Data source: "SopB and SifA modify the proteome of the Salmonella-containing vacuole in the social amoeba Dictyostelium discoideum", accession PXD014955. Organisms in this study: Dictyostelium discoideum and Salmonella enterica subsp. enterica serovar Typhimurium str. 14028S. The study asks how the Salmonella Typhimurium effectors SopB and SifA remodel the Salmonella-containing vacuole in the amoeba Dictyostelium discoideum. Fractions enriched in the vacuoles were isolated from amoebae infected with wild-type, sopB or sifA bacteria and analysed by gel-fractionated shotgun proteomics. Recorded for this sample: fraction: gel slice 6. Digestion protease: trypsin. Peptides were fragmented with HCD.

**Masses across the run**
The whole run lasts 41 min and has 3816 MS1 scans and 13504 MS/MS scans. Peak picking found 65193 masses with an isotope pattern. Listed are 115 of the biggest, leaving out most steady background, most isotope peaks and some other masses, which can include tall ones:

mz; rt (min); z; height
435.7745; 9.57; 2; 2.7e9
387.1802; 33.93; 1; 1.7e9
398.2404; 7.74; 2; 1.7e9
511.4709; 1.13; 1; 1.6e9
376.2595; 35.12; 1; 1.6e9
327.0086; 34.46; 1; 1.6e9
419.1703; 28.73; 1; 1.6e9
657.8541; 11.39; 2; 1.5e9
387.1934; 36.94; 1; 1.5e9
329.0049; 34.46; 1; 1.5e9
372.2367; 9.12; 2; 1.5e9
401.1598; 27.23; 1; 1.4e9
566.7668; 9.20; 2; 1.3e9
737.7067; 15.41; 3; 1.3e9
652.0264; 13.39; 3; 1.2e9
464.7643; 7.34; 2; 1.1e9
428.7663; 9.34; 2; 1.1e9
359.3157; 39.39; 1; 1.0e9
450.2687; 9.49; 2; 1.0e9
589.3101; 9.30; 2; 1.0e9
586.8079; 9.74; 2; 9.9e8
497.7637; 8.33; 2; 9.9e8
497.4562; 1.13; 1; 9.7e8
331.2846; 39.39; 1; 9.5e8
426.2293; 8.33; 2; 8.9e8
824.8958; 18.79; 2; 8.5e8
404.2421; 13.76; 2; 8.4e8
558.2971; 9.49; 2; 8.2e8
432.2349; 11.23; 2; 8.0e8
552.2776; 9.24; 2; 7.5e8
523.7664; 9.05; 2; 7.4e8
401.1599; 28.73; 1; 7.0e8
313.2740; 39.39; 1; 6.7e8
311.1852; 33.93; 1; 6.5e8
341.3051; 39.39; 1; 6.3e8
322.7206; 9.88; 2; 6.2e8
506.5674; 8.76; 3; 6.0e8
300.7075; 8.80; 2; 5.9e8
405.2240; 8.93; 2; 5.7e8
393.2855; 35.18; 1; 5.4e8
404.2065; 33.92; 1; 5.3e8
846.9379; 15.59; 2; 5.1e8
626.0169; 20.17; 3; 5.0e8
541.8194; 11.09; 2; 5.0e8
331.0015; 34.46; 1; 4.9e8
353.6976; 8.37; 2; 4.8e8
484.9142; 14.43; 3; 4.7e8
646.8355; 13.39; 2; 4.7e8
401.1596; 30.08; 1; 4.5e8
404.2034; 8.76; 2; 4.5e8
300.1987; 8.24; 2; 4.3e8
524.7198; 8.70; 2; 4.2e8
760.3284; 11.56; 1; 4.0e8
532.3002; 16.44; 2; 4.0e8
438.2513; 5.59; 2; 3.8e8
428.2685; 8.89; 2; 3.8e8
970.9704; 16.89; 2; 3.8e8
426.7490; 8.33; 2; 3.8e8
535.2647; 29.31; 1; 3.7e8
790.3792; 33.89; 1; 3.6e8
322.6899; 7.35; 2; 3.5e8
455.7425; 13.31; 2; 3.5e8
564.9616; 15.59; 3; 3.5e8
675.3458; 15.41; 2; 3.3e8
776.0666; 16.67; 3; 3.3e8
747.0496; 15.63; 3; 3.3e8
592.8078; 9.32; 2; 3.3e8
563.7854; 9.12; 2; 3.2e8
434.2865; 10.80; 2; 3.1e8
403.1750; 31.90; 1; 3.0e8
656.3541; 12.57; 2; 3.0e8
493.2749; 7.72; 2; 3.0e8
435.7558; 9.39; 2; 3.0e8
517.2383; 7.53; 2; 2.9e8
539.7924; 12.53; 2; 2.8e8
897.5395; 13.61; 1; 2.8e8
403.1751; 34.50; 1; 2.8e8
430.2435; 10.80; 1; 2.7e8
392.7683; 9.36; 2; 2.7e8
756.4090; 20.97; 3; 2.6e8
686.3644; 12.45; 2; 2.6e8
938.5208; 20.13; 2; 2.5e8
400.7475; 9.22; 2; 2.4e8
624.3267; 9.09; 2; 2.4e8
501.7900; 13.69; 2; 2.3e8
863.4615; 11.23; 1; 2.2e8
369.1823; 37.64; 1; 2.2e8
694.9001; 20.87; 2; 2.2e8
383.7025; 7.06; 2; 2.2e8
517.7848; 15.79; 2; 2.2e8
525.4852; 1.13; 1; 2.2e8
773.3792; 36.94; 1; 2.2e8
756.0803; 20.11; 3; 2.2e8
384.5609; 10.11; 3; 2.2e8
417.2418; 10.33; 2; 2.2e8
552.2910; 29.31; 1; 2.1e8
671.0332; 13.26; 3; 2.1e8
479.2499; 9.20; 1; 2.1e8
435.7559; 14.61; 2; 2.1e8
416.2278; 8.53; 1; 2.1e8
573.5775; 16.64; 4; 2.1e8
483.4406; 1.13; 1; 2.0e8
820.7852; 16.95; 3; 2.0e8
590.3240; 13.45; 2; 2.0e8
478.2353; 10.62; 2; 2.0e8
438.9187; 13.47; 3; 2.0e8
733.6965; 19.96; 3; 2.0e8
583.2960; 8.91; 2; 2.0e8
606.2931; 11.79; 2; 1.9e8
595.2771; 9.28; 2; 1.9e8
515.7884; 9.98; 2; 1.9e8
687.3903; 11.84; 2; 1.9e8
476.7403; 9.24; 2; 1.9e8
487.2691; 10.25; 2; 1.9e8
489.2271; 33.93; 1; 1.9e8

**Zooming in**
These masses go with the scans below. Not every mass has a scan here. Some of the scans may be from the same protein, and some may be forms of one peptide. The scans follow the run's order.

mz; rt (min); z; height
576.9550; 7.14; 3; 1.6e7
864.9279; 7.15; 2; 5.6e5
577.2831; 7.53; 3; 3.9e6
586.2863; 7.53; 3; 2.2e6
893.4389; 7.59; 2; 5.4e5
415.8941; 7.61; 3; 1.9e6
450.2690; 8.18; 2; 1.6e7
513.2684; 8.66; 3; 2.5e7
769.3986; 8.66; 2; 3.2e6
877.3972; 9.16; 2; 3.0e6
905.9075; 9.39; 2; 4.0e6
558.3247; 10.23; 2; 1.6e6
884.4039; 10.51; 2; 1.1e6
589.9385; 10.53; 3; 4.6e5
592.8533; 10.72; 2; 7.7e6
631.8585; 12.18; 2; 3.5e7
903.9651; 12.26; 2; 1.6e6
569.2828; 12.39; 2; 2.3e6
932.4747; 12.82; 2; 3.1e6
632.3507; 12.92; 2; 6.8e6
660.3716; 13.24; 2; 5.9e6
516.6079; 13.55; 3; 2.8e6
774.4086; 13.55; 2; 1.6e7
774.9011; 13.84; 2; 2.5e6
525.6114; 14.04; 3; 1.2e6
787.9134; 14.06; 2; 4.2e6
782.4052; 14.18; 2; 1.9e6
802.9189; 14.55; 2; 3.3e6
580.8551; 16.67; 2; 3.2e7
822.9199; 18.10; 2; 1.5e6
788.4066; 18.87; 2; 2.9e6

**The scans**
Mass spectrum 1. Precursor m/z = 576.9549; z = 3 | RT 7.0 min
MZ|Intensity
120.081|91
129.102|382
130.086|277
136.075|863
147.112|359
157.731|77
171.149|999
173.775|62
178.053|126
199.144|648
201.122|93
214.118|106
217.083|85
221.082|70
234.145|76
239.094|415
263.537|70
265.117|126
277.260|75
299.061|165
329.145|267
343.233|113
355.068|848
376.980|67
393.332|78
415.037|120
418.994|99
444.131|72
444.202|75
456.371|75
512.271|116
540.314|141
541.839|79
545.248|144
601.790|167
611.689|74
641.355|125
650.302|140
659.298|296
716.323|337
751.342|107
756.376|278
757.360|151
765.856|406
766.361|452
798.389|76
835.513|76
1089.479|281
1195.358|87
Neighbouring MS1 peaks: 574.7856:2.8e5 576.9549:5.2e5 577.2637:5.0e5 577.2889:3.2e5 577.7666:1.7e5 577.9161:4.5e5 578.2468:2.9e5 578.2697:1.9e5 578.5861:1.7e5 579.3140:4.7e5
Annotation: {"y1": 147.112, "y2": 234.145, "y7": 650.302, "y12": 1089.479, "y12(2+)": 545.248, "y13(2+)": 601.790, "y14(2+)": 659.298, "y15(2+)": 716.323, "y16(2+)": 765.856, "b2": 199.144, "y1-18": 129.102, "y1-17": 130.086, "a2": 171.149, "int(VN)": 214.118, "int(VND)": 329.145, "y16(2+) M+1": 766.361}
Possible identities:
- VVVNDLGGSHTGQGSSSK, 0.90
From: Peroxisomal multifunctional enzyme A (mfeA, Q9NKW1)

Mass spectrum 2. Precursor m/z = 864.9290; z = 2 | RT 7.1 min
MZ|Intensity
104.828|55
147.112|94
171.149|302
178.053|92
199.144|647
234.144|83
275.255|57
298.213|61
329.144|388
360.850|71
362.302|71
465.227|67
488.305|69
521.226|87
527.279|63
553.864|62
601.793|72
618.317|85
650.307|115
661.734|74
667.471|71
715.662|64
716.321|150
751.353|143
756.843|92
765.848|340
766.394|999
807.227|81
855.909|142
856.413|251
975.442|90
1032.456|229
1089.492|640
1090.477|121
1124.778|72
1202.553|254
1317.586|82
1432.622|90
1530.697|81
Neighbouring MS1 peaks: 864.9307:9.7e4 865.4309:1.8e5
Same neutral mass as scan 1, at another charge and at about the same time. Shared peaks include scan 1's b2, y1, y2, y7, y12, y13(2+), y15(2+) and y16(2+).
Annotation: {"y1": 147.112, "y2": 234.144, "y5": 465.227, "y7": 650.307, "y8": 751.353, "y10": 975.442, "y11": 1032.456, "y12": 1089.492, "y13": 1202.553, "y13(2+)": 601.793, "y14": 1317.586, "y15(2+)": 716.321, "y16": 1530.697, "y16(2+)": 765.848, "b2": 199.144, "b3": 298.213, "b5": 527.279, "y16-18(2+)": 756.843, "a2": 171.149, "parent-18(2+)": 855.909, "parent-17(2+)": 856.413, "int(VND)": 329.144}
Possible identities:
- VVVNDLGGSHTGQGSSSK, 0.99
From: Peroxisomal multifunctional enzyme A (mfeA, Q9NKW1)

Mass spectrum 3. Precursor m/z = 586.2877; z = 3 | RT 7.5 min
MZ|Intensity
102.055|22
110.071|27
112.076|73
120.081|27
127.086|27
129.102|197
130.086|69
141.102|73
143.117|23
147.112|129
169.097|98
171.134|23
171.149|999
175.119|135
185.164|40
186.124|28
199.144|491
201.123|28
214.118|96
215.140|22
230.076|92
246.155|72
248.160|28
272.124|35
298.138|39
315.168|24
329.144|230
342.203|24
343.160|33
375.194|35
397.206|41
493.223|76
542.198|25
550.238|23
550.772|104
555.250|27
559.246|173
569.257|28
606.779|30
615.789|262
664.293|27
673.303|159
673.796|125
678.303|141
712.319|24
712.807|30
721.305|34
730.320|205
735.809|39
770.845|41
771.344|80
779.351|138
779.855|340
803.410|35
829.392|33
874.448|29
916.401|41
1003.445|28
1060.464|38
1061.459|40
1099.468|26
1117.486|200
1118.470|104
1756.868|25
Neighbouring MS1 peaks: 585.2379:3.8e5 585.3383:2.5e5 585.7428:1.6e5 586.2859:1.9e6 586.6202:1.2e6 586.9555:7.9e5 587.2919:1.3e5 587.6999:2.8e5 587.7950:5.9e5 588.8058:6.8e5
Annotation: {"y1": 147.112, "y5": 493.223, "y7": 678.303, "y8": 779.351, "y9": 916.401, "y10": 1003.445, "y11": 1060.464, "y12": 1117.486, "y12(2+)": 559.246, "y13(2+)": 615.789, "y14(2+)": 673.303, "y15(2+)": 730.320, "y16(2+)": 779.855, "y17(2+)": 829.392, "b2": 199.144, "y1-18": 129.102, "y1-17": 130.086, "y12-18": 1099.468, "y12-18(2+)": 550.238, "y13-18(2+)": 606.779, "y14-18(2+)": 664.293, "y16-18(2+)": 770.845, "y16-17(2+)": 771.344, "a2": 171.149, "int(VN-28)": 186.124, "int(VN)": 214.118, "int(ND)": 230.076, "int(LGGS)": 315.168, "int(VND)": 329.144, "int(NDL)": 343.160, "H immonium": 110.071, "y11 M+1": 1061.459}
Possible identities:
- VVVNDLGGSHTGQGS(fo)SSK, 0.30
- VVVNDLGGSHTGQGSS(fo)SK, 0.30
- VVVNDLGGSHTGQGSSS(fo)K, 0.30
From: Peroxisomal multifunctional enzyme A (mfeA, Q9NKW1)

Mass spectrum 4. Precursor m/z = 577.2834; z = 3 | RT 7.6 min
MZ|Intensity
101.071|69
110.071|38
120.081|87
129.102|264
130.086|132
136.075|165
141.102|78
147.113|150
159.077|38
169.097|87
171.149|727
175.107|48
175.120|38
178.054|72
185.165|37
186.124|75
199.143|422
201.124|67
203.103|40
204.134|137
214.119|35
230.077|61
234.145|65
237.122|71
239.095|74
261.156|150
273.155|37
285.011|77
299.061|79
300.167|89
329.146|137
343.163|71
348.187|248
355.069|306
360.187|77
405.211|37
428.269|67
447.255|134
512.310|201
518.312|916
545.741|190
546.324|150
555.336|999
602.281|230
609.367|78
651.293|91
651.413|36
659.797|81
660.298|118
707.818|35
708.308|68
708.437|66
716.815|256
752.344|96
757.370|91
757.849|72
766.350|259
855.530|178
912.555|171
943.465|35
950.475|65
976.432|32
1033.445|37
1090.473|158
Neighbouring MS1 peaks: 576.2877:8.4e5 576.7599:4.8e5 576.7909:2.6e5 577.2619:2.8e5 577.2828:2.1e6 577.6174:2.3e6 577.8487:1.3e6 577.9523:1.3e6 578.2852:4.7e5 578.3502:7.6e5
Against scan 2, the neutral mass is about 0.98 Da heavier. Shared peaks include that scan's b2, y1 and y2. Moved by the same mass: scan 2's y7 to 651.293, y8 to 752.344, y10 to 976.432, y11 to 1033.445, y12 to 1090.473.
Annotation: {"y1": 147.113, "y2": 234.145, "y7": 651.293, "y8": 752.344, "y10": 976.432, "y11": 1033.445, "y12": 1090.473, "y12(2+)": 545.741, "y13(2+)": 602.281, "y14(2+)": 659.797, "y15(2+)": 716.815, "y16(2+)": 766.350, "b2": 199.143, "y1-18": 129.102, "y1-17": 130.086, "y15-18(2+)": 707.818, "y15-17(2+)": 708.308, "a2": 171.149, "int(VND)": 329.146, "int(NDL)": 343.163, "H immonium": 110.071, "y14(2+) M+1": 660.298}
Possible identities:
- VVVNDLGGSHTGQ(deam)GSSSK, 0.90
From: Peroxisomal multifunctional enzyme A (mfeA, Q9NKW1)

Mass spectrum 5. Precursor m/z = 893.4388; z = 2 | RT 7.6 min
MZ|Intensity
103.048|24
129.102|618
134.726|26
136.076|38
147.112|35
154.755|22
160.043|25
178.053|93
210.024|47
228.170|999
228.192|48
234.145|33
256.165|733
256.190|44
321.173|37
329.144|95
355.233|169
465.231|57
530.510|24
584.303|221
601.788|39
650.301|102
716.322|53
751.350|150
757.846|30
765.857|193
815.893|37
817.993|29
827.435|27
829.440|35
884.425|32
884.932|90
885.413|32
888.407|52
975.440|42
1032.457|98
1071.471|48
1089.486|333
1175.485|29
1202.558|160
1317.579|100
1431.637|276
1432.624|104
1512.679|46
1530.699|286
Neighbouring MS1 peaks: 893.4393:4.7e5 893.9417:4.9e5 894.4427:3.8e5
Against scan 2, this peptide measures about 57.02 Da heavier. The peaks in common include that scan's y11, y12, y13, y13(2+), y14, y15(2+), y16 and y16(2+). Moved by the same mass: that scan's b2 to 256.165, b3 to 355.233, b5 to 584.303.
Annotation: {"y1": 147.112, "y2": 234.145, "y3": 321.173, "y5": 465.231, "y7": 650.301, "y8": 751.350, "y9": 888.407, "y10": 975.440, "y11": 1032.457, "y12": 1089.486, "y13": 1202.558, "y13(2+)": 601.788, "y14": 1317.579, "y15": 1431.637, "y15(2+)": 716.322, "y16": 1530.699, "y16(2+)": 765.857, "b2": 256.165, "b3": 355.233, "b5": 584.303, "y12-18": 1071.471, "y16-18": 1512.679, "a1": 129.102, "a2": 228.170, "parent-18(2+)": 884.425, "parent-17(2+)": 884.932, "int(VND)": 329.144}
Possible identities:
- (cam)-VVVNDLGGSHTGQGSSSK, 0.65
- something else, 0.35
From: Peroxisomal multifunctional enzyme A (mfeA, Q9NKW1), if the peptide is right

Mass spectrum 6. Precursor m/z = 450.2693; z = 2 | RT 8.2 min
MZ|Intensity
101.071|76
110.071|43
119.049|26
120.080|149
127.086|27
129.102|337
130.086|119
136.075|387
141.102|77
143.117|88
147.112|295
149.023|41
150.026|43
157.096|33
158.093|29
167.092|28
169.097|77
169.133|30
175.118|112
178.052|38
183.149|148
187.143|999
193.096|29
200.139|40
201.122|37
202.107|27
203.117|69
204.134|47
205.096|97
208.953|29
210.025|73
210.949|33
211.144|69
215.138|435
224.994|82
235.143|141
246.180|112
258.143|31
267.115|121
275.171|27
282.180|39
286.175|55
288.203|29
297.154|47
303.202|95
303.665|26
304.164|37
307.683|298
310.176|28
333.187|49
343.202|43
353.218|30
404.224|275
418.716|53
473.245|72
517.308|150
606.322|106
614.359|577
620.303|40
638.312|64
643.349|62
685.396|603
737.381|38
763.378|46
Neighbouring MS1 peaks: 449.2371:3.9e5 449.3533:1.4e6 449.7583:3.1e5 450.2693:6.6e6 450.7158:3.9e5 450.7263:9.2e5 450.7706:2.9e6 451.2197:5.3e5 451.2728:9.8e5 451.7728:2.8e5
Annotation: {"y1": 175.118, "y3": 333.187, "y4": 404.224, "y5": 517.308, "y6": 614.359, "y6(2+)": 307.683, "y7": 685.396, "y7(2+)": 343.202, "b2": 215.138, "b3": 286.175, "y1-17": 158.093, "a2": 187.143, "int(AP-28)": 141.102, "int(AP)": 169.097, "int(PI-28)": 183.149, "int(PI)": 211.144, "int(IAP)": 282.180, "int(APIA)": 353.218}
Possible identities:
- TIAPIAASR, 0.99
From: Peroxisomal multifunctional enzyme A (mfeA, Q9NKW1)

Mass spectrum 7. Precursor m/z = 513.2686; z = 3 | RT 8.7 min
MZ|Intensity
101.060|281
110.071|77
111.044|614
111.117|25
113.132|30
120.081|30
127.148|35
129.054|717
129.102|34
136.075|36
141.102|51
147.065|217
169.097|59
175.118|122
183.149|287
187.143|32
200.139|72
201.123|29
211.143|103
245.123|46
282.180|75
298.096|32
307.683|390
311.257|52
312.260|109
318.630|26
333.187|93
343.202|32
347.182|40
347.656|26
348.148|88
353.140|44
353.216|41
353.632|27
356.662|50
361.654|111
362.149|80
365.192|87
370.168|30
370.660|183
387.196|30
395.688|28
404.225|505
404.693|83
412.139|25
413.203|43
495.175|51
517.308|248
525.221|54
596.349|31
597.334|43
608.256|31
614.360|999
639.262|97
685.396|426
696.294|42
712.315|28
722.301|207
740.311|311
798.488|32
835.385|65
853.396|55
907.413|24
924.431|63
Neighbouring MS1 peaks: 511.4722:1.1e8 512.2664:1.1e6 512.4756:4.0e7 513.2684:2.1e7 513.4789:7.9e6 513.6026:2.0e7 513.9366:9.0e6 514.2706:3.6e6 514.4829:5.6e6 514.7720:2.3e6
Relative to scan 6, the neutral mass is about 638.26 Da heavier. The peaks in common include that scan's y1, y3, y4, y5, y6, y6(2+), y7 and y7(2+). Moved by the same mass: that scan's b2 to 853.396 (b7 here), b3 to 924.431 (b8 here).
Annotation: {"y1": 175.118, "y3": 333.187, "y4": 404.225, "y5": 517.308, "y6": 614.360, "y6(2+)": 307.683, "y7": 685.396, "y7(2+)": 343.202, "b3": 365.192, "b4": 525.221, "b5": 639.262, "b6": 740.311, "b6(2+)": 370.660, "b7": 853.396, "b8": 924.431, "y2-17": 245.123, "y4-17": 387.196, "y6-18": 596.349, "y6-17": 597.334, "b3-18": 347.182, "b6-18": 722.301, "b6-18(2+)": 361.654, "b6-17(2+)": 362.149, "b7-18": 835.385, "b8-17": 907.413, "a2": 200.139, "a6": 712.315, "int(AP-28)": 141.102, "int(AP)": 169.097, "int(PI-28)": 183.149, "int(PI)": 211.143, "int(IAP)": 282.180, "int(HC(cam))": 298.096, "int(APIA)": 353.216, "int(HC(cam)N)": 412.139, "H immonium": 110.071}
Possible identities:
- NIHC(cam)NTIAPIAASR, 0.99
From: Peroxisomal multifunctional enzyme A (mfeA, Q9NKW1)

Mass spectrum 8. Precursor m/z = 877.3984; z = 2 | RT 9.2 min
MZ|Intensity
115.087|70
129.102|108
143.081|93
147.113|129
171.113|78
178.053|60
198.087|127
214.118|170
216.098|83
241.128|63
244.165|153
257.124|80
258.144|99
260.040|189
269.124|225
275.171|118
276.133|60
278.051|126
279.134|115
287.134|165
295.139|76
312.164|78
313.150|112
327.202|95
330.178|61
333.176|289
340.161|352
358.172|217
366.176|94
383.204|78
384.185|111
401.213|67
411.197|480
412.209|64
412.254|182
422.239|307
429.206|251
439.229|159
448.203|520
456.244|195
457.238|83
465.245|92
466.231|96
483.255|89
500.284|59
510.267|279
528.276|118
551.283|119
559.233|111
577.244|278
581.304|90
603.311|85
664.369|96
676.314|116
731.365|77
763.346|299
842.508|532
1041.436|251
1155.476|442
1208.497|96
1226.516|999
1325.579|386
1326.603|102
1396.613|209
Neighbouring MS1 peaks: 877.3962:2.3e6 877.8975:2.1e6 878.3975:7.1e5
Annotation: {"y1": 147.113, "y3": 333.176, "y4": 448.203, "y5": 577.244, "y6": 676.314, "y7": 763.346, "y9": 1041.436, "y10": 1155.476, "y11": 1226.516, "y12": 1325.579, "y13": 1396.613, "b2": 143.081, "b4": 257.124, "b5": 358.172, "b6": 429.206, "b7": 528.276, "y1-18": 129.102, "y2-18": 258.144, "y5-18": 559.233, "y11-18": 1208.497, "b5-18": 340.161, "b6-18": 411.197, "b7-18": 510.267, "b8-18": 581.304, "a2": 115.087, "a5": 330.178, "a6": 401.213, "a7": 500.284, "int(AV)": 171.113, "int(GGT-18)": 198.087, "int(GGT)": 216.098, "int(AGGT)": 287.134}
Possible identities:
- AAGGTAVANYDSVEDGEK, 0.99
From: Peroxisomal multifunctional enzyme A (mfeA, Q9NKW1)

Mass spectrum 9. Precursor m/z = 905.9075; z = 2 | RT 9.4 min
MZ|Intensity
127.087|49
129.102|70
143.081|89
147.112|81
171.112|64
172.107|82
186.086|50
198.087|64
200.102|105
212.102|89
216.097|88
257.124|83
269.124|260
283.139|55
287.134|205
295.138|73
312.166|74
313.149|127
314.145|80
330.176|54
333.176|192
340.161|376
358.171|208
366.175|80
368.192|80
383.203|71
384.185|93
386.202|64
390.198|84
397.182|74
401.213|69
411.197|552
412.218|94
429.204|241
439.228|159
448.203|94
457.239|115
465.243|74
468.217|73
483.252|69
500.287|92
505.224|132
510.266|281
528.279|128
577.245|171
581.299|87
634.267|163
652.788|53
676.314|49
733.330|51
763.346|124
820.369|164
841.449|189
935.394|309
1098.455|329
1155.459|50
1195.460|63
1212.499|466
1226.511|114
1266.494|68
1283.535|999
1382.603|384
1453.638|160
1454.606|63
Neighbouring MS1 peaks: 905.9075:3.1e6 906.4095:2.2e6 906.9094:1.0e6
Annotation: {"y1": 147.112, "y2": 333.176, "y3": 390.198, "y4": 505.224, "y5": 634.267, "y6": 733.330, "y7": 820.369, "y8": 935.394, "y9": 1098.455, "y10": 1212.499, "y11": 1283.535, "y12": 1382.603, "y13": 1453.638, "b2": 143.081, "b3": 200.102, "b4": 257.124, "b5": 358.171, "b6": 429.204, "b7": 528.279, "y1-18": 129.102, "b5-18": 340.161, "b6-18": 411.197, "b7-18": 510.266, "b8-18": 581.299, "a3": 172.107, "a5": 330.176, "a6": 401.213, "int(AV)": 171.112, "int(AN)": 186.086, "int(GGT-18)": 198.087, "int(GGT)": 216.097, "int(AGGT)": 287.134}
Possible identities:
- AAGGTAVANYDSVEDGE(cam)K, 0.35
- AAGGTAVANYDSVED(cam)GEK, 0.15
- AAGGTAVANYD(cam)SVEDGEK, 0.15
- AAGGTAVANYDSVE(cam)DGEK, 0.05
- something else, 0.30
From: Peroxisomal multifunctional enzyme A (mfeA, Q9NKW1), if the peptide is right

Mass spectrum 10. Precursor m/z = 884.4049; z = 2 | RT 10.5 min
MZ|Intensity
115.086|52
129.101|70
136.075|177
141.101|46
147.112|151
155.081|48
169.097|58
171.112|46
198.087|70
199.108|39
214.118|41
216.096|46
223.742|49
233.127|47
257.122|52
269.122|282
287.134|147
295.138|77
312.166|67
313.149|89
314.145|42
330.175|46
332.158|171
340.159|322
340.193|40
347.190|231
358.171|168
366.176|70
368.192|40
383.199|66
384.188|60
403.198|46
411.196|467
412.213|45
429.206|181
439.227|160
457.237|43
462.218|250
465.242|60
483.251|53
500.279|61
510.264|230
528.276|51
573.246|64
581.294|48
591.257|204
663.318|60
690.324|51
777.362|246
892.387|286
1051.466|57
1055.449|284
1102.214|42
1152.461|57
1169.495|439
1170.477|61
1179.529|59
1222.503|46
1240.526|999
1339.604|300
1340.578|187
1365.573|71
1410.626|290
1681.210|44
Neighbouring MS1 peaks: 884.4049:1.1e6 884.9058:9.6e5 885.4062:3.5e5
Compared with scan 8, this peptide measures about 14.01 Da heavier. Shared peaks include that scan's b4, b5, b6, b7 and y1. Shifted by that mass: that scan's y3 to 347.190, y4 to 462.218, y5 to 591.257, y6 to 690.324, y7 to 777.362.
Annotation: {"y1": 147.112, "y3": 347.190, "y4": 462.218, "y5": 591.257, "y6": 690.324, "y7": 777.362, "y8": 892.387, "y9": 1055.449, "y10": 1169.495, "y11": 1240.526, "y12": 1339.604, "y13": 1410.626, "b4": 257.122, "b5": 358.171, "b6": 429.206, "b7": 528.276, "y1-18": 129.101, "y5-18": 573.246, "y10-17": 1152.461, "y11-18": 1222.503, "b5-18": 340.159, "b6-18": 411.196, "b7-18": 510.264, "b8-18": 581.294, "a2": 115.086, "a5": 330.175, "a7": 500.279, "int(AV)": 171.112, "int(GGT-18)": 198.087, "int(GGT)": 216.096, "int(AGGT)": 287.134, "Y immonium": 136.075}
Possible identities:
- AAGGTAVANYDSVEDGE(me)K, 0.90
From: Peroxisomal multifunctional enzyme A (mfeA, Q9NKW1)

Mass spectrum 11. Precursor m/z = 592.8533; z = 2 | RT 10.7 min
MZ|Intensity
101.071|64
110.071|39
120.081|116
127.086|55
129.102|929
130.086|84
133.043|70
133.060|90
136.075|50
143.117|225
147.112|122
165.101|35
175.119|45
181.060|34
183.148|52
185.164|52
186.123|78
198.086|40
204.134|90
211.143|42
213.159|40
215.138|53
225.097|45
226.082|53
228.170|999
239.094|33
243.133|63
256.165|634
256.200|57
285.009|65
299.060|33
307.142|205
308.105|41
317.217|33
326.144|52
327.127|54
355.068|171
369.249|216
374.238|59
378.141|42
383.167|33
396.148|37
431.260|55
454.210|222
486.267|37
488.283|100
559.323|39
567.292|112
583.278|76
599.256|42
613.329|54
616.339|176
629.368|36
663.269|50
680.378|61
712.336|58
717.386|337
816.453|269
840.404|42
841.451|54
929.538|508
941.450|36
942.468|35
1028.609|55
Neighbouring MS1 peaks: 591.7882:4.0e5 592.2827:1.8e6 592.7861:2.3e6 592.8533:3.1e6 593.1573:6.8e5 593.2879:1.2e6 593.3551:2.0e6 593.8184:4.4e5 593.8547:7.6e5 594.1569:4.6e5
Annotation: {"y1": 147.112, "y2": 204.134, "y3": 317.217, "y4": 374.238, "y5": 431.260, "y6": 488.283, "y7": 559.323, "y8": 616.339, "y9": 717.386, "y10": 816.453, "y11": 929.538, "y12": 1028.609, "b2": 256.165, "b3": 369.249, "y1-17": 130.086, "y2-18": 186.123, "a1": 129.102, "a2": 228.170, "int(VI-28)": 185.164, "int(VI)": 213.159}
Possible identities:
- (cam)-VVIVTGAGGGIGK, 0.80
- something else, 0.20
From: Peroxisomal multifunctional enzyme A (mfeA, Q9NKW1), if the peptide is right

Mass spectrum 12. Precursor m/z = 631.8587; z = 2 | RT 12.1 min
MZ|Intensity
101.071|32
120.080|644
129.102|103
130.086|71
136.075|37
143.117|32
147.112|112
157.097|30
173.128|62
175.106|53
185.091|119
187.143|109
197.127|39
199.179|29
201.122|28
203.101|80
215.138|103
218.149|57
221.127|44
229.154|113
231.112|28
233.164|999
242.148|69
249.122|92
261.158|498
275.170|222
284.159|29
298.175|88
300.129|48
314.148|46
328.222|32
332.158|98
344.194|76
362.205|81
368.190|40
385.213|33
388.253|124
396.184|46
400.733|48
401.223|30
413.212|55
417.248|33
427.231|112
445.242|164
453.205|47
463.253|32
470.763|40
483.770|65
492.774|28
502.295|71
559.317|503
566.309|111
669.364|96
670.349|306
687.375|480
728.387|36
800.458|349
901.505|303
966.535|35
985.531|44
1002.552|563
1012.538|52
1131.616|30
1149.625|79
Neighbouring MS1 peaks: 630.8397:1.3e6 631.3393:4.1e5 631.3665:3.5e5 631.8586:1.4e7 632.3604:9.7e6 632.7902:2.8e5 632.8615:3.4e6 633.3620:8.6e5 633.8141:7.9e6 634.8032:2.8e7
Annotation: {"y1": 147.112, "y2": 218.149, "y3": 275.170, "y4": 388.253, "y5": 502.295, "y6": 559.317, "y7": 687.375, "y7(2+)": 344.194, "y8": 800.458, "y8(2+)": 400.733, "y9": 901.505, "y10": 1002.552, "y11": 1149.625, "b2": 261.158, "b3": 362.205, "b4": 463.253, "y1-18": 129.102, "y1-17": 130.086, "y2-17": 201.122, "y7-17": 670.349, "y10-17": 985.531, "y10-18(2+)": 492.774, "y11-18": 1131.616, "y11-18(2+)": 566.309, "b4-18": 445.242, "a2": 233.164, "int(TT-28)": 175.106, "int(TT-18)": 185.091, "int(TI-28)": 187.143, "int(TI-18)": 197.127, "int(TT)": 203.101, "int(TI)": 215.138, "int(FT-28)": 221.127, "int(FT-18)": 231.112, "int(IQ)": 242.148, "int(FT)": 249.122, "int(QGN)": 300.129, "int(IQGN)": 413.212, "Q immonium": 101.071, "F immonium": 120.080}
Possible identities:
- IFTTIQGNIGAK, 0.99
From: Peroxisomal multifunctional enzyme A (mfeA, Q9NKW1)

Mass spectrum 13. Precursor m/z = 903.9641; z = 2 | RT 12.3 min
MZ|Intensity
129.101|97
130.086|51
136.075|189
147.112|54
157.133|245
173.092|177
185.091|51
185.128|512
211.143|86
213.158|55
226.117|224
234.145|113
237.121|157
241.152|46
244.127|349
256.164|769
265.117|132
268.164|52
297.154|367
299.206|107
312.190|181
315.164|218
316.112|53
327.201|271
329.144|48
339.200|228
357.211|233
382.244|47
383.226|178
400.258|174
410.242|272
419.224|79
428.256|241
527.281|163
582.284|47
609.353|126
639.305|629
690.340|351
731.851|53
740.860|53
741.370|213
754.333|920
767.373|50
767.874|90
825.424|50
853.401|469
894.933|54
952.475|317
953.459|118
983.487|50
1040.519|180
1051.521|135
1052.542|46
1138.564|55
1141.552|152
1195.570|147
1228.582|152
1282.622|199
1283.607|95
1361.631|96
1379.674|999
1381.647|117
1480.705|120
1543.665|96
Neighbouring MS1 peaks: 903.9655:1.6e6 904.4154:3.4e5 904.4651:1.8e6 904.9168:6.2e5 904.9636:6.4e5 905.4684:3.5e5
Annotation: {"y1": 147.112, "y2": 234.145, "y4": 419.224, "y5": 582.284, "y6": 639.305, "y7": 754.333, "y8": 853.401, "y9": 952.475, "y11": 1138.564, "y13": 1282.622, "y14": 1379.674, "y14(2+)": 690.340, "y15(2+)": 740.860, "b2": 185.128, "b3": 256.164, "b4": 327.201, "y1-18": 129.101, "y1-17": 130.086, "y15-18(2+)": 731.851, "y16-18(2+)": 767.373, "y16-17(2+)": 767.874, "b5-18": 410.242, "a2": 157.133, "a4": 299.206, "int(AT)": 173.092, "int(PS)": 185.091, "int(AAT-18)": 226.117, "int(AAT)": 244.127, "int(PSGS)": 329.144, "int(LAAT)": 357.211, "int(PSGSVV)": 527.281, "Y immonium": 136.075}
Possible identities:
- ALAATPSGSVVVDGYNASK, 0.99
From: Peroxisomal multifunctional enzyme A (mfeA, Q9NKW1)

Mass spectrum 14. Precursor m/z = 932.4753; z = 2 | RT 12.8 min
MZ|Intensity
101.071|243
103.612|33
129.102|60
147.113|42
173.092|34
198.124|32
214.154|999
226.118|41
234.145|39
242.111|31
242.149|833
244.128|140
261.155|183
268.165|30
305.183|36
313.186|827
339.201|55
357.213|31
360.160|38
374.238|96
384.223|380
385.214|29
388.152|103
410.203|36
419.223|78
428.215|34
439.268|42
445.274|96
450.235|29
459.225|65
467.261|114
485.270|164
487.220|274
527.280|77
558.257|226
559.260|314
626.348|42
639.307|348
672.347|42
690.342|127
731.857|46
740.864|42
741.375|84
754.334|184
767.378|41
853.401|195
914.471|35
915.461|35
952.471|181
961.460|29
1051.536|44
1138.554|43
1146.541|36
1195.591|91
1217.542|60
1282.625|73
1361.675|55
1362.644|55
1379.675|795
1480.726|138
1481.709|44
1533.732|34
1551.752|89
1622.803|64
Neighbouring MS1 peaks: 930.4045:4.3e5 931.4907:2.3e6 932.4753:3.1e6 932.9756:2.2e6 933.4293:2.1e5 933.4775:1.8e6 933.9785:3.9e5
Relative to scan 13, the neutral mass is about 57.02 Da heavier. Shared peaks include scan 13's y6, y7, y8, y9, y13, y14, y14(2+) and y15(2+). Moved by the same mass: that scan's b2 to 242.149, b3 to 313.186, b4 to 384.223, y11 to 1195.591 (y12 here).
Annotation: {"y1": 147.113, "y2": 234.145, "y3": 305.183, "y4": 419.223, "y6": 639.307, "y7": 754.334, "y8": 853.401, "y9": 952.471, "y10": 1051.536, "y12": 1195.591, "y13": 1282.625, "y14": 1379.675, "y14(2+)": 690.342, "y15": 1480.726, "y15(2+)": 740.864, "y16": 1551.752, "y17": 1622.803, "b2": 242.149, "b3": 313.186, "b4": 384.223, "b5": 485.270, "y1-18": 129.102, "y14-18": 1361.675, "y14-17": 1362.644, "y15-18(2+)": 731.857, "y16-18(2+)": 767.378, "b5-18": 467.261, "a1": 101.071, "a2": 214.154, "int(AT)": 173.092, "int(AAT-18)": 226.118, "int(PSG)": 242.111, "int(AAT)": 244.128, "int(LAAT)": 357.213, "int(PSGSV)": 428.215, "int(PSGSVV)": 527.280}
Possible identities:
- (cam)-ALAATPSGSVVVDGYNASK, 0.70
- something else, 0.30
From: Peroxisomal multifunctional enzyme A (mfeA, Q9NKW1), if the peptide is right

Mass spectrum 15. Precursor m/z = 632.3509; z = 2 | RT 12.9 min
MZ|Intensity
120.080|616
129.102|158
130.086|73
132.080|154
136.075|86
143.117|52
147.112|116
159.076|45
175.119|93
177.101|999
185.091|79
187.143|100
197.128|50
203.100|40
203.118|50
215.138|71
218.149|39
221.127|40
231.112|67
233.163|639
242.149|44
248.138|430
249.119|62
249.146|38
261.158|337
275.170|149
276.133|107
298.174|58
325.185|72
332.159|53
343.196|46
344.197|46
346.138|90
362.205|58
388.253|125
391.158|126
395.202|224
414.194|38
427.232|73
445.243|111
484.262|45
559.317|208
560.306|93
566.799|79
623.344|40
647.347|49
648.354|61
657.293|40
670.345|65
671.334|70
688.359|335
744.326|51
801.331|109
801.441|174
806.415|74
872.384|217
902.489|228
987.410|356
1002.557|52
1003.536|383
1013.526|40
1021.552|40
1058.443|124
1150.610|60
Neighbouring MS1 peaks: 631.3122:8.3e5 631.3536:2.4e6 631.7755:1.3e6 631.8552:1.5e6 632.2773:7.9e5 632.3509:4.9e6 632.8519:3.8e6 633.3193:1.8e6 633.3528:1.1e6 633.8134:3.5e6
Relative to scan 12, this peptide measures about 0.98 Da heavier. Recurring here: scan 12's b2, b3, y1, y2, y3, y4 and y6. Shifted by that mass: that scan's y7 to 688.359, y8 to 801.441, y9 to 902.489, y10 to 1003.536, y11 to 1150.610.
Annotation: {"y1": 147.112, "y2": 218.149, "y3": 275.170, "y4": 388.253, "y6": 559.317, "y7": 688.359, "y8": 801.441, "y9": 902.489, "y10": 1003.536, "y11": 1150.610, "b2": 261.158, "b3": 362.205, "y1-18": 129.102, "y1-17": 130.086, "y7-17": 671.334, "y11-18(2+)": 566.799, "b3-18": 344.197, "b4-18": 445.243, "a2": 233.163, "parent-18(2+)": 623.344, "int(TT-18)": 185.091, "int(TI-28)": 187.143, "int(TI-18)": 197.128, "int(TT)": 203.100, "int(TI)": 215.138, "int(IGA)": 242.149, "int(IQ(deam)GN)": 414.194, "F immonium": 120.080}
Possible identities:
- IFTTIQ(deam)GNIGAK, 0.75
- IFTTIQGN(deam)IGAK, 0.25
From: Peroxisomal multifunctional enzyme A (mfeA, Q9NKW1)

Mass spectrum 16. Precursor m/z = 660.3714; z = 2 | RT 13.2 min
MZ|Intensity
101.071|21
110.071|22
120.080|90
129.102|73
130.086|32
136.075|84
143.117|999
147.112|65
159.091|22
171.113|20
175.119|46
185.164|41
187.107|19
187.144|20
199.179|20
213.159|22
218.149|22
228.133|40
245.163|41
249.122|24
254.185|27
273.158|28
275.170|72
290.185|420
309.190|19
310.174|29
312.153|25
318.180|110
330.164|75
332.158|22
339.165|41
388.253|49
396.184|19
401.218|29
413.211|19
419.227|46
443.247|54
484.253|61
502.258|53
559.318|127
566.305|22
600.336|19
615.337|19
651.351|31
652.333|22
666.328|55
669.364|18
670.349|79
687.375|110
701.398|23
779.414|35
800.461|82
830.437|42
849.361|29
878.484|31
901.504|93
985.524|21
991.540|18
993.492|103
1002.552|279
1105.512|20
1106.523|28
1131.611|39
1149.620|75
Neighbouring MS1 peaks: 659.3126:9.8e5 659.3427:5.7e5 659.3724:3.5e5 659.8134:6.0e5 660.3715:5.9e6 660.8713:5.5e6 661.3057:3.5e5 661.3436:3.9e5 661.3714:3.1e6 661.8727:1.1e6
Relative to scan 12, the neutral mass is about 57.03 Da heavier. Shared peaks include scan 12's y3, y4, y6, y7, y8, y9, y10 and y11. Shifted by that mass: scan 12's b2 to 318.180, b3 to 419.227.
Annotation: {"y1": 147.112, "y2": 218.149, "y3": 275.170, "y4": 388.253, "y6": 559.318, "y7": 687.375, "y8": 800.461, "y9": 901.504, "y10": 1002.552, "y11": 1149.620, "b1": 171.113, "b2": 318.180, "b3": 419.227, "y1-18": 129.102, "y1-17": 130.086, "y7-17": 670.349, "y10-17": 985.524, "y11-18": 1131.611, "y11-18(2+)": 566.305, "b3-18": 401.218, "b4-18": 502.258, "a1": 143.117, "a2": 290.185, "int(NI)": 228.133, "int(FT)": 249.122, "int(IQGN)": 413.211, "Q immonium": 101.071, "F immonium": 120.080}
Possible identities:
- (cam)-IFTTIQGNIGAK, 0.90
From: Peroxisomal multifunctional enzyme A (mfeA, Q9NKW1)

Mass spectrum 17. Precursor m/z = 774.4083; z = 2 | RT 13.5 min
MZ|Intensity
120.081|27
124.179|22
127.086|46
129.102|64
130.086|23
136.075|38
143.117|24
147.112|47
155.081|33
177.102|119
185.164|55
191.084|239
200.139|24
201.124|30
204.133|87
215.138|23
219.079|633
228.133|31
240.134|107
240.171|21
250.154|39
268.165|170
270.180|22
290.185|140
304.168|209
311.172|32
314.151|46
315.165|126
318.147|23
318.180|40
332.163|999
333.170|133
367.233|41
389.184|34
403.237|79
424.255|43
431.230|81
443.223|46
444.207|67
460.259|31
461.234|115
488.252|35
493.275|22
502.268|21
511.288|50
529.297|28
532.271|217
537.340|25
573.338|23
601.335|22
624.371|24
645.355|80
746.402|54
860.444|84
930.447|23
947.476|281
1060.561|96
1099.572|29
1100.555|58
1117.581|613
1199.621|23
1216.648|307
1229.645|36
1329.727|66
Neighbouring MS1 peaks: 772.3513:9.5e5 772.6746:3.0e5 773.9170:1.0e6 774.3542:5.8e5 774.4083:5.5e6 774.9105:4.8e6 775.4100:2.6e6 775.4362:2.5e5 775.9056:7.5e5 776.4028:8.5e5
Annotation: {"y1": 147.112, "y2": 204.133, "y4": 461.234, "y5": 532.271, "y6": 645.355, "y7": 746.402, "y8": 860.444, "y9": 947.476, "y10": 1060.561, "y11": 1117.581, "y12": 1216.648, "y13": 1329.727, "b2": 219.079, "b3": 332.163, "b4": 431.230, "b5": 488.252, "b6": 601.335, "y1-18": 129.102, "y1-17": 130.086, "y3-18": 315.165, "y4-18": 443.223, "y4-17": 444.207, "y9-17": 930.447, "y11-18": 1099.572, "y11-17": 1100.555, "y12-17": 1199.621, "b2-64": 155.081, "b3-64": 268.165, "b3-18": 314.151, "b4-64": 367.233, "b5-64": 424.255, "b6-64": 537.340, "b7-64": 624.371, "a2": 191.084, "a3": 304.168, "a4": 403.237, "a5": 460.259, "a6": 573.338, "int(LS)": 201.124, "int(TL)": 215.138, "int(LVG)": 270.180}
Possible identities:
- M(ox)ALVGLSNTLAQEGK, 0.99
From: Peroxisomal multifunctional enzyme A (mfeA, Q9NKW1)

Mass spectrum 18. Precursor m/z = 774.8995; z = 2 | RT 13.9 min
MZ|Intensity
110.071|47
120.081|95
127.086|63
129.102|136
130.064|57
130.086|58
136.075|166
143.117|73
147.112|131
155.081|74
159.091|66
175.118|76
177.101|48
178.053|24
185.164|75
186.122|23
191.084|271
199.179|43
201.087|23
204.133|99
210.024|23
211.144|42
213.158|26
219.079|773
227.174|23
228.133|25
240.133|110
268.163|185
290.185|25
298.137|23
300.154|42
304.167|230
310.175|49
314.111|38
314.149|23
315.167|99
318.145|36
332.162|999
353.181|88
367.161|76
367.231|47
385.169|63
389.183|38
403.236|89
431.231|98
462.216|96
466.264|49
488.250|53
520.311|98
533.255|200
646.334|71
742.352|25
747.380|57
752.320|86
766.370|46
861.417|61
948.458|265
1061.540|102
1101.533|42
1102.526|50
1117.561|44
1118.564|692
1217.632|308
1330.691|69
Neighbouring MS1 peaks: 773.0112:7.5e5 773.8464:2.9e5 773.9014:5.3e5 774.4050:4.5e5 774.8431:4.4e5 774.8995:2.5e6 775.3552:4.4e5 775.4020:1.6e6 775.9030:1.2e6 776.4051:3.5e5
Relative to scan 17, the neutral mass is about 0.98 Da heavier. Shared peaks include scan 17's b2, b3, b4, b5, y1 and y2. Shifted by that mass: scan 17's y4 to 462.216, y5 to 533.255, y6 to 646.334, y7 to 747.380, y8 to 861.417.
Annotation: {"y1": 147.112, "y2": 204.133, "y4": 462.216, "y5": 533.255, "y6": 646.334, "y7": 747.380, "y8": 861.417, "y9": 948.458, "y10": 1061.540, "y11": 1118.564, "y12": 1217.632, "b2": 219.079, "b3": 332.162, "b4": 431.231, "b5": 488.250, "y1-18": 129.102, "y1-17": 130.086, "y2-18": 186.122, "y3-18": 315.167, "y11-17": 1101.533, "b2-64": 155.081, "b3-64": 268.163, "b3-18": 314.149, "b4-64": 367.231, "a2": 191.084, "a3": 304.167, "a4": 403.236, "int(LV-28)": 185.164, "int(AQ(deam))": 201.087, "int(LV)": 213.158}
Possible identities:
- M(ox)ALVGLSNTLAQ(deam)EGK, 0.99
From: Peroxisomal multifunctional enzyme A (mfeA, Q9NKW1)

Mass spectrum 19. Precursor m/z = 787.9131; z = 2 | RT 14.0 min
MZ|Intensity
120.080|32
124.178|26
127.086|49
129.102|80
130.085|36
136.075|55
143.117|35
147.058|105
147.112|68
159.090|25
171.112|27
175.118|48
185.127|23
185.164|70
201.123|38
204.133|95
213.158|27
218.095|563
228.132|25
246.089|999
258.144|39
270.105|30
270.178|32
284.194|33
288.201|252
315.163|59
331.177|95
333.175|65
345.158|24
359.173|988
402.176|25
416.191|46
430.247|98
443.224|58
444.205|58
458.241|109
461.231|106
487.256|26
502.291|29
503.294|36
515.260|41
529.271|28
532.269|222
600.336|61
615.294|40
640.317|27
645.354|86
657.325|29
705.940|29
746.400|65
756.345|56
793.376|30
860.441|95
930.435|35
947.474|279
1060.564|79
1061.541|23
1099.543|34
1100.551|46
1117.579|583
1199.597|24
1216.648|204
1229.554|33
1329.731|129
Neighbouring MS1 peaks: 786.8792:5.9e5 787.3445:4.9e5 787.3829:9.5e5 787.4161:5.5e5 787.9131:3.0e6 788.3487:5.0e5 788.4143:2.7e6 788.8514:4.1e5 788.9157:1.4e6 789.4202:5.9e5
Against scan 17, this peptide measures about 27.01 Da heavier. Shared peaks include scan 17's y6, y7, y8, y9, y10, y11, y12 and y13. Shifted by that mass: that scan's b2 to 246.089, b3 to 359.173, b4 to 458.241, b5 to 515.260.
Annotation: {"y1": 147.112, "y2": 204.133, "y3": 333.175, "y4": 461.231, "y5": 532.269, "y6": 645.354, "y7": 746.400, "y8": 860.441, "y9": 947.474, "y10": 1060.564, "y11": 1117.579, "y12": 1216.648, "y13": 1329.731, "b2": 246.089, "b3": 359.173, "b4": 458.241, "b5": 515.260, "y1-18": 129.102, "y1-17": 130.085, "y3-18": 315.163, "y4-18": 443.224, "y4-17": 444.205, "y11-17": 1100.551, "a1": 147.058, "a2": 218.095, "a3": 331.177, "a4": 430.247, "int(GL-28)": 143.117, "int(GL)": 171.112, "int(AL)": 185.127, "int(LV-28)": 185.164, "int(LS)": 201.123, "int(LV)": 213.158, "int(GLS)": 258.144, "int(LVG)": 270.178, "int(ALV)": 284.194}
Possible identities:
- (carb)-MALVGLSNTLAQEGK, 0.85
- something else, 0.15
From: Peroxisomal multifunctional enzyme A (mfeA, Q9NKW1)

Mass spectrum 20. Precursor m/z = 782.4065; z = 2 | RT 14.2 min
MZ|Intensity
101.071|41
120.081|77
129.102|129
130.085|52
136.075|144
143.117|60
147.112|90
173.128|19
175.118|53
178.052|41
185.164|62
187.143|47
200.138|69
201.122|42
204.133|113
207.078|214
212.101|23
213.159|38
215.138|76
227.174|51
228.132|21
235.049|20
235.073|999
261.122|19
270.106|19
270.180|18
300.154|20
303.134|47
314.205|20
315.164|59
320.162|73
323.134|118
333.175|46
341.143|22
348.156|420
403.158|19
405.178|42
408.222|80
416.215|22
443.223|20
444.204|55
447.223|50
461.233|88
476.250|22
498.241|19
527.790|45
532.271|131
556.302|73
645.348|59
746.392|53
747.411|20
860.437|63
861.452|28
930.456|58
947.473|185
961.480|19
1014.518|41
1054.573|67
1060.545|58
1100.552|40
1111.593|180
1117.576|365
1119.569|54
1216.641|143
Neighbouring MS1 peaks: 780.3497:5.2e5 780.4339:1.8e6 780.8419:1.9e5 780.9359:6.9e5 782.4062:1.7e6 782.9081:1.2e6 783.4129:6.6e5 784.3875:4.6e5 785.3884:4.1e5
Relative to scan 19, the neutral mass is about 11.01 Da lighter. Recurring here: that scan's y5, y6, y7, y8, y9, y10, y11 and y12. Moved by the same mass: scan 19's b2 to 235.073, b3 to 348.156, b4 to 447.223.
Annotation: {"y1": 147.112, "y2": 204.133, "y3": 333.175, "y4": 461.233, "y5": 532.271, "y6": 645.348, "y7": 746.392, "y8": 860.437, "y9": 947.473, "y10": 1060.545, "y11": 1117.576, "y12": 1216.641, "b2": 235.073, "b3": 348.156, "b4": 447.223, "y1-18": 129.102, "y1-17": 130.085, "y3-18": 315.164, "y4-18": 443.223, "y4-17": 444.204, "y9-17": 930.456, "y11-17": 1100.552, "b10-18": 1014.518, "a2": 207.078, "a3": 320.162, "int(LS-28)": 173.128, "int(LV-28)": 185.164, "int(TL-28)": 187.143, "int(LS)": 201.122, "int(LV)": 213.159, "int(TL)": 215.138, "int(LVG)": 270.180, "Q immonium": 101.071}
Possible identities:
- M(diox)ALVGLSNTLAQEGK, 0.85
- something else, 0.15
From: Peroxisomal multifunctional enzyme A (mfeA, Q9NKW1)

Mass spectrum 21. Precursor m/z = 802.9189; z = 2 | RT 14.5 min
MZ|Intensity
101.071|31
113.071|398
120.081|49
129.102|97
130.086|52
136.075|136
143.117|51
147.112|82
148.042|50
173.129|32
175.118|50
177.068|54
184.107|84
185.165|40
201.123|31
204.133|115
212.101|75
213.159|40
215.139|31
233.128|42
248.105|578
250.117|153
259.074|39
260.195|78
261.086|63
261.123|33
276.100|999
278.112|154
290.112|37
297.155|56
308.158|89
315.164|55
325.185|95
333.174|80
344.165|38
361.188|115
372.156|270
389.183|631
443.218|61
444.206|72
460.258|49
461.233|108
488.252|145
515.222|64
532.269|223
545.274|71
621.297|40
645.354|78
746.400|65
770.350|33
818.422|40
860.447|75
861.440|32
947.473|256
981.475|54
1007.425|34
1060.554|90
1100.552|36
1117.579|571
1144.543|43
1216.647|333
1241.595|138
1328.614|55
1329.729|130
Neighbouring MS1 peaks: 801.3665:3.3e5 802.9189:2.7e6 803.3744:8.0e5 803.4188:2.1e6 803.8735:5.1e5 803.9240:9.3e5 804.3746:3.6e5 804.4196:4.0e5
Relative to scan 17, this peptide measures about 57.02 Da heavier. Shared peaks include scan 17's y6, y7, y8, y9, y10, y11, y12 and y13. Moved by the same mass: that scan's b2 to 276.100, b3 to 389.183, b4 to 488.252, b5 to 545.274.
Annotation: {"y1": 147.112, "y2": 204.133, "y3": 333.174, "y4": 461.233, "y5": 532.269, "y6": 645.354, "y7": 746.400, "y8": 860.447, "y9": 947.473, "y10": 1060.554, "y11": 1117.579, "y12": 1216.647, "y13": 1329.729, "b2": 276.100, "b3": 389.183, "b4": 488.252, "b5": 545.274, "y1-18": 129.102, "y1-17": 130.086, "y3-18": 315.164, "y4-18": 443.218, "y4-17": 444.206, "y11-17": 1100.552, "b2-64": 212.101, "b3-64": 325.185, "a1": 177.068, "a2": 248.105, "a3": 361.188, "a4": 460.258, "int(LS-28)": 173.129, "int(LV-28)": 185.165, "int(LS)": 201.123, "int(LV)": 213.159, "int(TL)": 215.139, "Q immonium": 101.071}
Possible identities:
- (cam)-M(ox)ALVGLSNTLAQEGK, 0.70
- something else, 0.30
From: Peroxisomal multifunctional enzyme A (mfeA, Q9NKW1), if the peptide is right

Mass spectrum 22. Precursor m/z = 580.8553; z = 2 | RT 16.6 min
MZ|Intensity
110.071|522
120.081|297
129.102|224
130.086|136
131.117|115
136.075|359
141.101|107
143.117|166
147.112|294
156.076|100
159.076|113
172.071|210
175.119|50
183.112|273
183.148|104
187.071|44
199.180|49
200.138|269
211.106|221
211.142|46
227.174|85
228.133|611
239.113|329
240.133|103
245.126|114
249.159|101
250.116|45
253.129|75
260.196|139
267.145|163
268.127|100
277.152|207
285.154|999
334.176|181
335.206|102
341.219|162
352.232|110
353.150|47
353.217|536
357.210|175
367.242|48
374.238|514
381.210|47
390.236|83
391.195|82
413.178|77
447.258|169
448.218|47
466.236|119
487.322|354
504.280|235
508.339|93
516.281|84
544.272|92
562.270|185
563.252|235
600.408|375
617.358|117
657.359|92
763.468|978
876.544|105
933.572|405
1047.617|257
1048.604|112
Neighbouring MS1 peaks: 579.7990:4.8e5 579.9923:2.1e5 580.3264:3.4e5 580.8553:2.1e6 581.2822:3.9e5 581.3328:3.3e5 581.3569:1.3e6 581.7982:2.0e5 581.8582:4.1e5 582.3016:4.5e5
Annotation: {"y1": 147.112, "y2": 260.196, "y3": 374.238, "y4": 487.322, "y5": 600.408, "y6": 763.468, "y7": 876.544, "y8": 933.572, "y9": 1047.617, "b2": 228.133, "b3": 285.154, "y1-18": 129.102, "y1-17": 130.086, "y3-17": 357.210, "b2-17": 211.106, "b3-18": 267.145, "b3-17": 268.127, "b4-17": 381.210, "b5-17": 544.272, "b6-17": 657.359, "a2": 200.138, "int(NG)": 172.071, "int(LI-28)": 199.180, "int(LI)": 227.174, "int(IY-28)": 249.159, "int(IY)": 277.152, "int(GIY)": 334.176, "int(LIN)": 341.219, "int(IYL)": 390.236, "int(GIYL)": 447.258, "int(NGIY)": 448.218, "int(YLIN)": 504.280, "Y immonium": 136.075}
Possible identities:
- INGIYLINIK, 0.99
From: Peroxisomal multifunctional enzyme A (mfeA, Q9NKW1)

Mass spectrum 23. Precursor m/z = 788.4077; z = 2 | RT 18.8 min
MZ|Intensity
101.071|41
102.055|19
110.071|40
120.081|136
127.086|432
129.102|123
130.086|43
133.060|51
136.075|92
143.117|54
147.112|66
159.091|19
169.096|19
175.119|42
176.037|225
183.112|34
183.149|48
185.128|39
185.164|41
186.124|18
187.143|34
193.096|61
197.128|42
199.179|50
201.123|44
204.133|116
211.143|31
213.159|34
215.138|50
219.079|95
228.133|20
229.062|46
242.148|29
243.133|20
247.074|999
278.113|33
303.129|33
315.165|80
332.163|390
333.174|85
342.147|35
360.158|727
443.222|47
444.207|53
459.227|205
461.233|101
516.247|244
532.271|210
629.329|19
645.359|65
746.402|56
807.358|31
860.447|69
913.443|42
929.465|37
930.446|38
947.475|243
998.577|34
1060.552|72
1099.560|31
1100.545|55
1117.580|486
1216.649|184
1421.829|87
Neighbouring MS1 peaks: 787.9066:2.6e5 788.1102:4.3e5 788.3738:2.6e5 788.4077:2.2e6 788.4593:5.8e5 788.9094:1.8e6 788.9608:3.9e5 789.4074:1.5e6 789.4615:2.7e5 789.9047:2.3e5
Against scan 17, this peptide measures about 28.00 Da heavier. Shared peaks include scan 17's y5, y6, y7, y8, y9, y10, y11 and y12. Moved by the same mass: that scan's b2 to 247.074, b3 to 360.158, b4 to 459.227, b5 to 516.247, b6 to 629.329.
Annotation: {"y1": 147.112, "y2": 204.133, "y3": 333.174, "y4": 461.233, "y5": 532.271, "y6": 645.359, "y7": 746.402, "y8": 860.447, "y9": 947.475, "y10": 1060.552, "y11": 1117.580, "y12": 1216.649, "b1": 176.037, "b2": 247.074, "b3": 360.158, "b4": 459.227, "b5": 516.247, "b6": 629.329, "y1-18": 129.102, "y1-17": 130.086, "y2-18": 186.124, "y3-18": 315.165, "y4-18": 443.222, "y4-17": 444.207, "y9-18": 929.465, "y9-17": 930.446, "y11-18": 1099.560, "y11-17": 1100.545, "b2-18": 229.062, "b3-18": 342.147, "b9-18": 913.443, "a2": 219.079, "a3": 332.163, "int(LS-18)": 183.112, "int(AL)": 185.128, "int(LV-28)": 185.164, "int(TL-28)": 187.143, "int(TL-18)": 197.128, "int(LS)": 201.123, "int(LV)": 213.159, "int(TL)": 215.138, "int(SNT)": 303.129, "Q immonium": 101.071, "E immonium": 102.055}
Possible identities:
- (fo)-M(ox)ALVGLSNTLAQEGK, 0.90
From: Peroxisomal multifunctional enzyme A (mfeA, Q9NKW1)

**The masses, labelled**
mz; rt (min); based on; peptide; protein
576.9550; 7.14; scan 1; VVVNDLGGSHTGQGSSSK; mfeA
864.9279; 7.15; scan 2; VVVNDLGGSHTGQGSSSK; mfeA
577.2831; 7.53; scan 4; VVVNDLGGSHTGQ(deam)GSSSK; mfeA
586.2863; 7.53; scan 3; VVVNDLGGSHTGQGS(fo)SSK (site uncertain); mfeA
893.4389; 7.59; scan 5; (cam)-VVVNDLGGSHTGQGSSSK (uncertain); mfeA, if the peptide is right
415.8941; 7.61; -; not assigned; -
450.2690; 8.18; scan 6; TIAPIAASR; mfeA
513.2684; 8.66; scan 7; NIHC(cam)NTIAPIAASR; mfeA
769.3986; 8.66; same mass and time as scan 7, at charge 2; NIHC(cam)NTIAPIAASR; mfeA
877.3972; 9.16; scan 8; AAGGTAVANYDSVEDGEK; mfeA
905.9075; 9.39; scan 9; AAGGTAVANYDSVEDGE(cam)K (only a guess); mfeA, if the peptide is right
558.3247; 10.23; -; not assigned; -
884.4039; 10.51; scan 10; AAGGTAVANYDSVEDGE(me)K; mfeA
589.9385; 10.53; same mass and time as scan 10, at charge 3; AAGGTAVANYDSVEDGE(me)K; mfeA
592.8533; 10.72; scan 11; (cam)-VVIVTGAGGGIGK (uncertain); mfeA, if the peptide is right
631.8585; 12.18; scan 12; IFTTIQGNIGAK; mfeA
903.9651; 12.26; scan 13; ALAATPSGSVVVDGYNASK; mfeA
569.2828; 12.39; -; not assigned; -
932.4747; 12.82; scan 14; (cam)-ALAATPSGSVVVDGYNASK (uncertain); mfeA, if the peptide is right
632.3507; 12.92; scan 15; IFTTIQ(deam)GNIGAK (site uncertain); mfeA
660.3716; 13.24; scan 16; (cam)-IFTTIQGNIGAK; mfeA
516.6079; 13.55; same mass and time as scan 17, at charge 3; M(ox)ALVGLSNTLAQEGK; mfeA
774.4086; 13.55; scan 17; M(ox)ALVGLSNTLAQEGK; mfeA
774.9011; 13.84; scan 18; M(ox)ALVGLSNTLAQ(deam)EGK; mfeA
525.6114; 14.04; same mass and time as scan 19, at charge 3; (carb)-MALVGLSNTLAQEGK; mfeA
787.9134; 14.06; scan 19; (carb)-MALVGLSNTLAQEGK; mfeA
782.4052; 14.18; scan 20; M(diox)ALVGLSNTLAQEGK; mfeA
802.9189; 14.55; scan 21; (cam)-M(ox)ALVGLSNTLAQEGK (uncertain); mfeA, if the peptide is right
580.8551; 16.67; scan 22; INGIYLINIK; mfeA
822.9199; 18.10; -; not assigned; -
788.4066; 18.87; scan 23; (fo)-M(ox)ALVGLSNTLAQEGK; mfeA

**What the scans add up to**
- Scans 1, 2, 3, 4, 6, 7, 8, 10, 12, 13, 15, 16, 17, 18, 19, 20, 22 and 23: 8 peptides of Peroxisomal multifunctional enzyme A (mfeA, Q9NKW1). These scans cover residues 34-51, 62-79, 167-181, 184-197, 315-345 and 353-362 of its 441 residues. Scans 5, 9, 11, 14 and 21 may belong here too.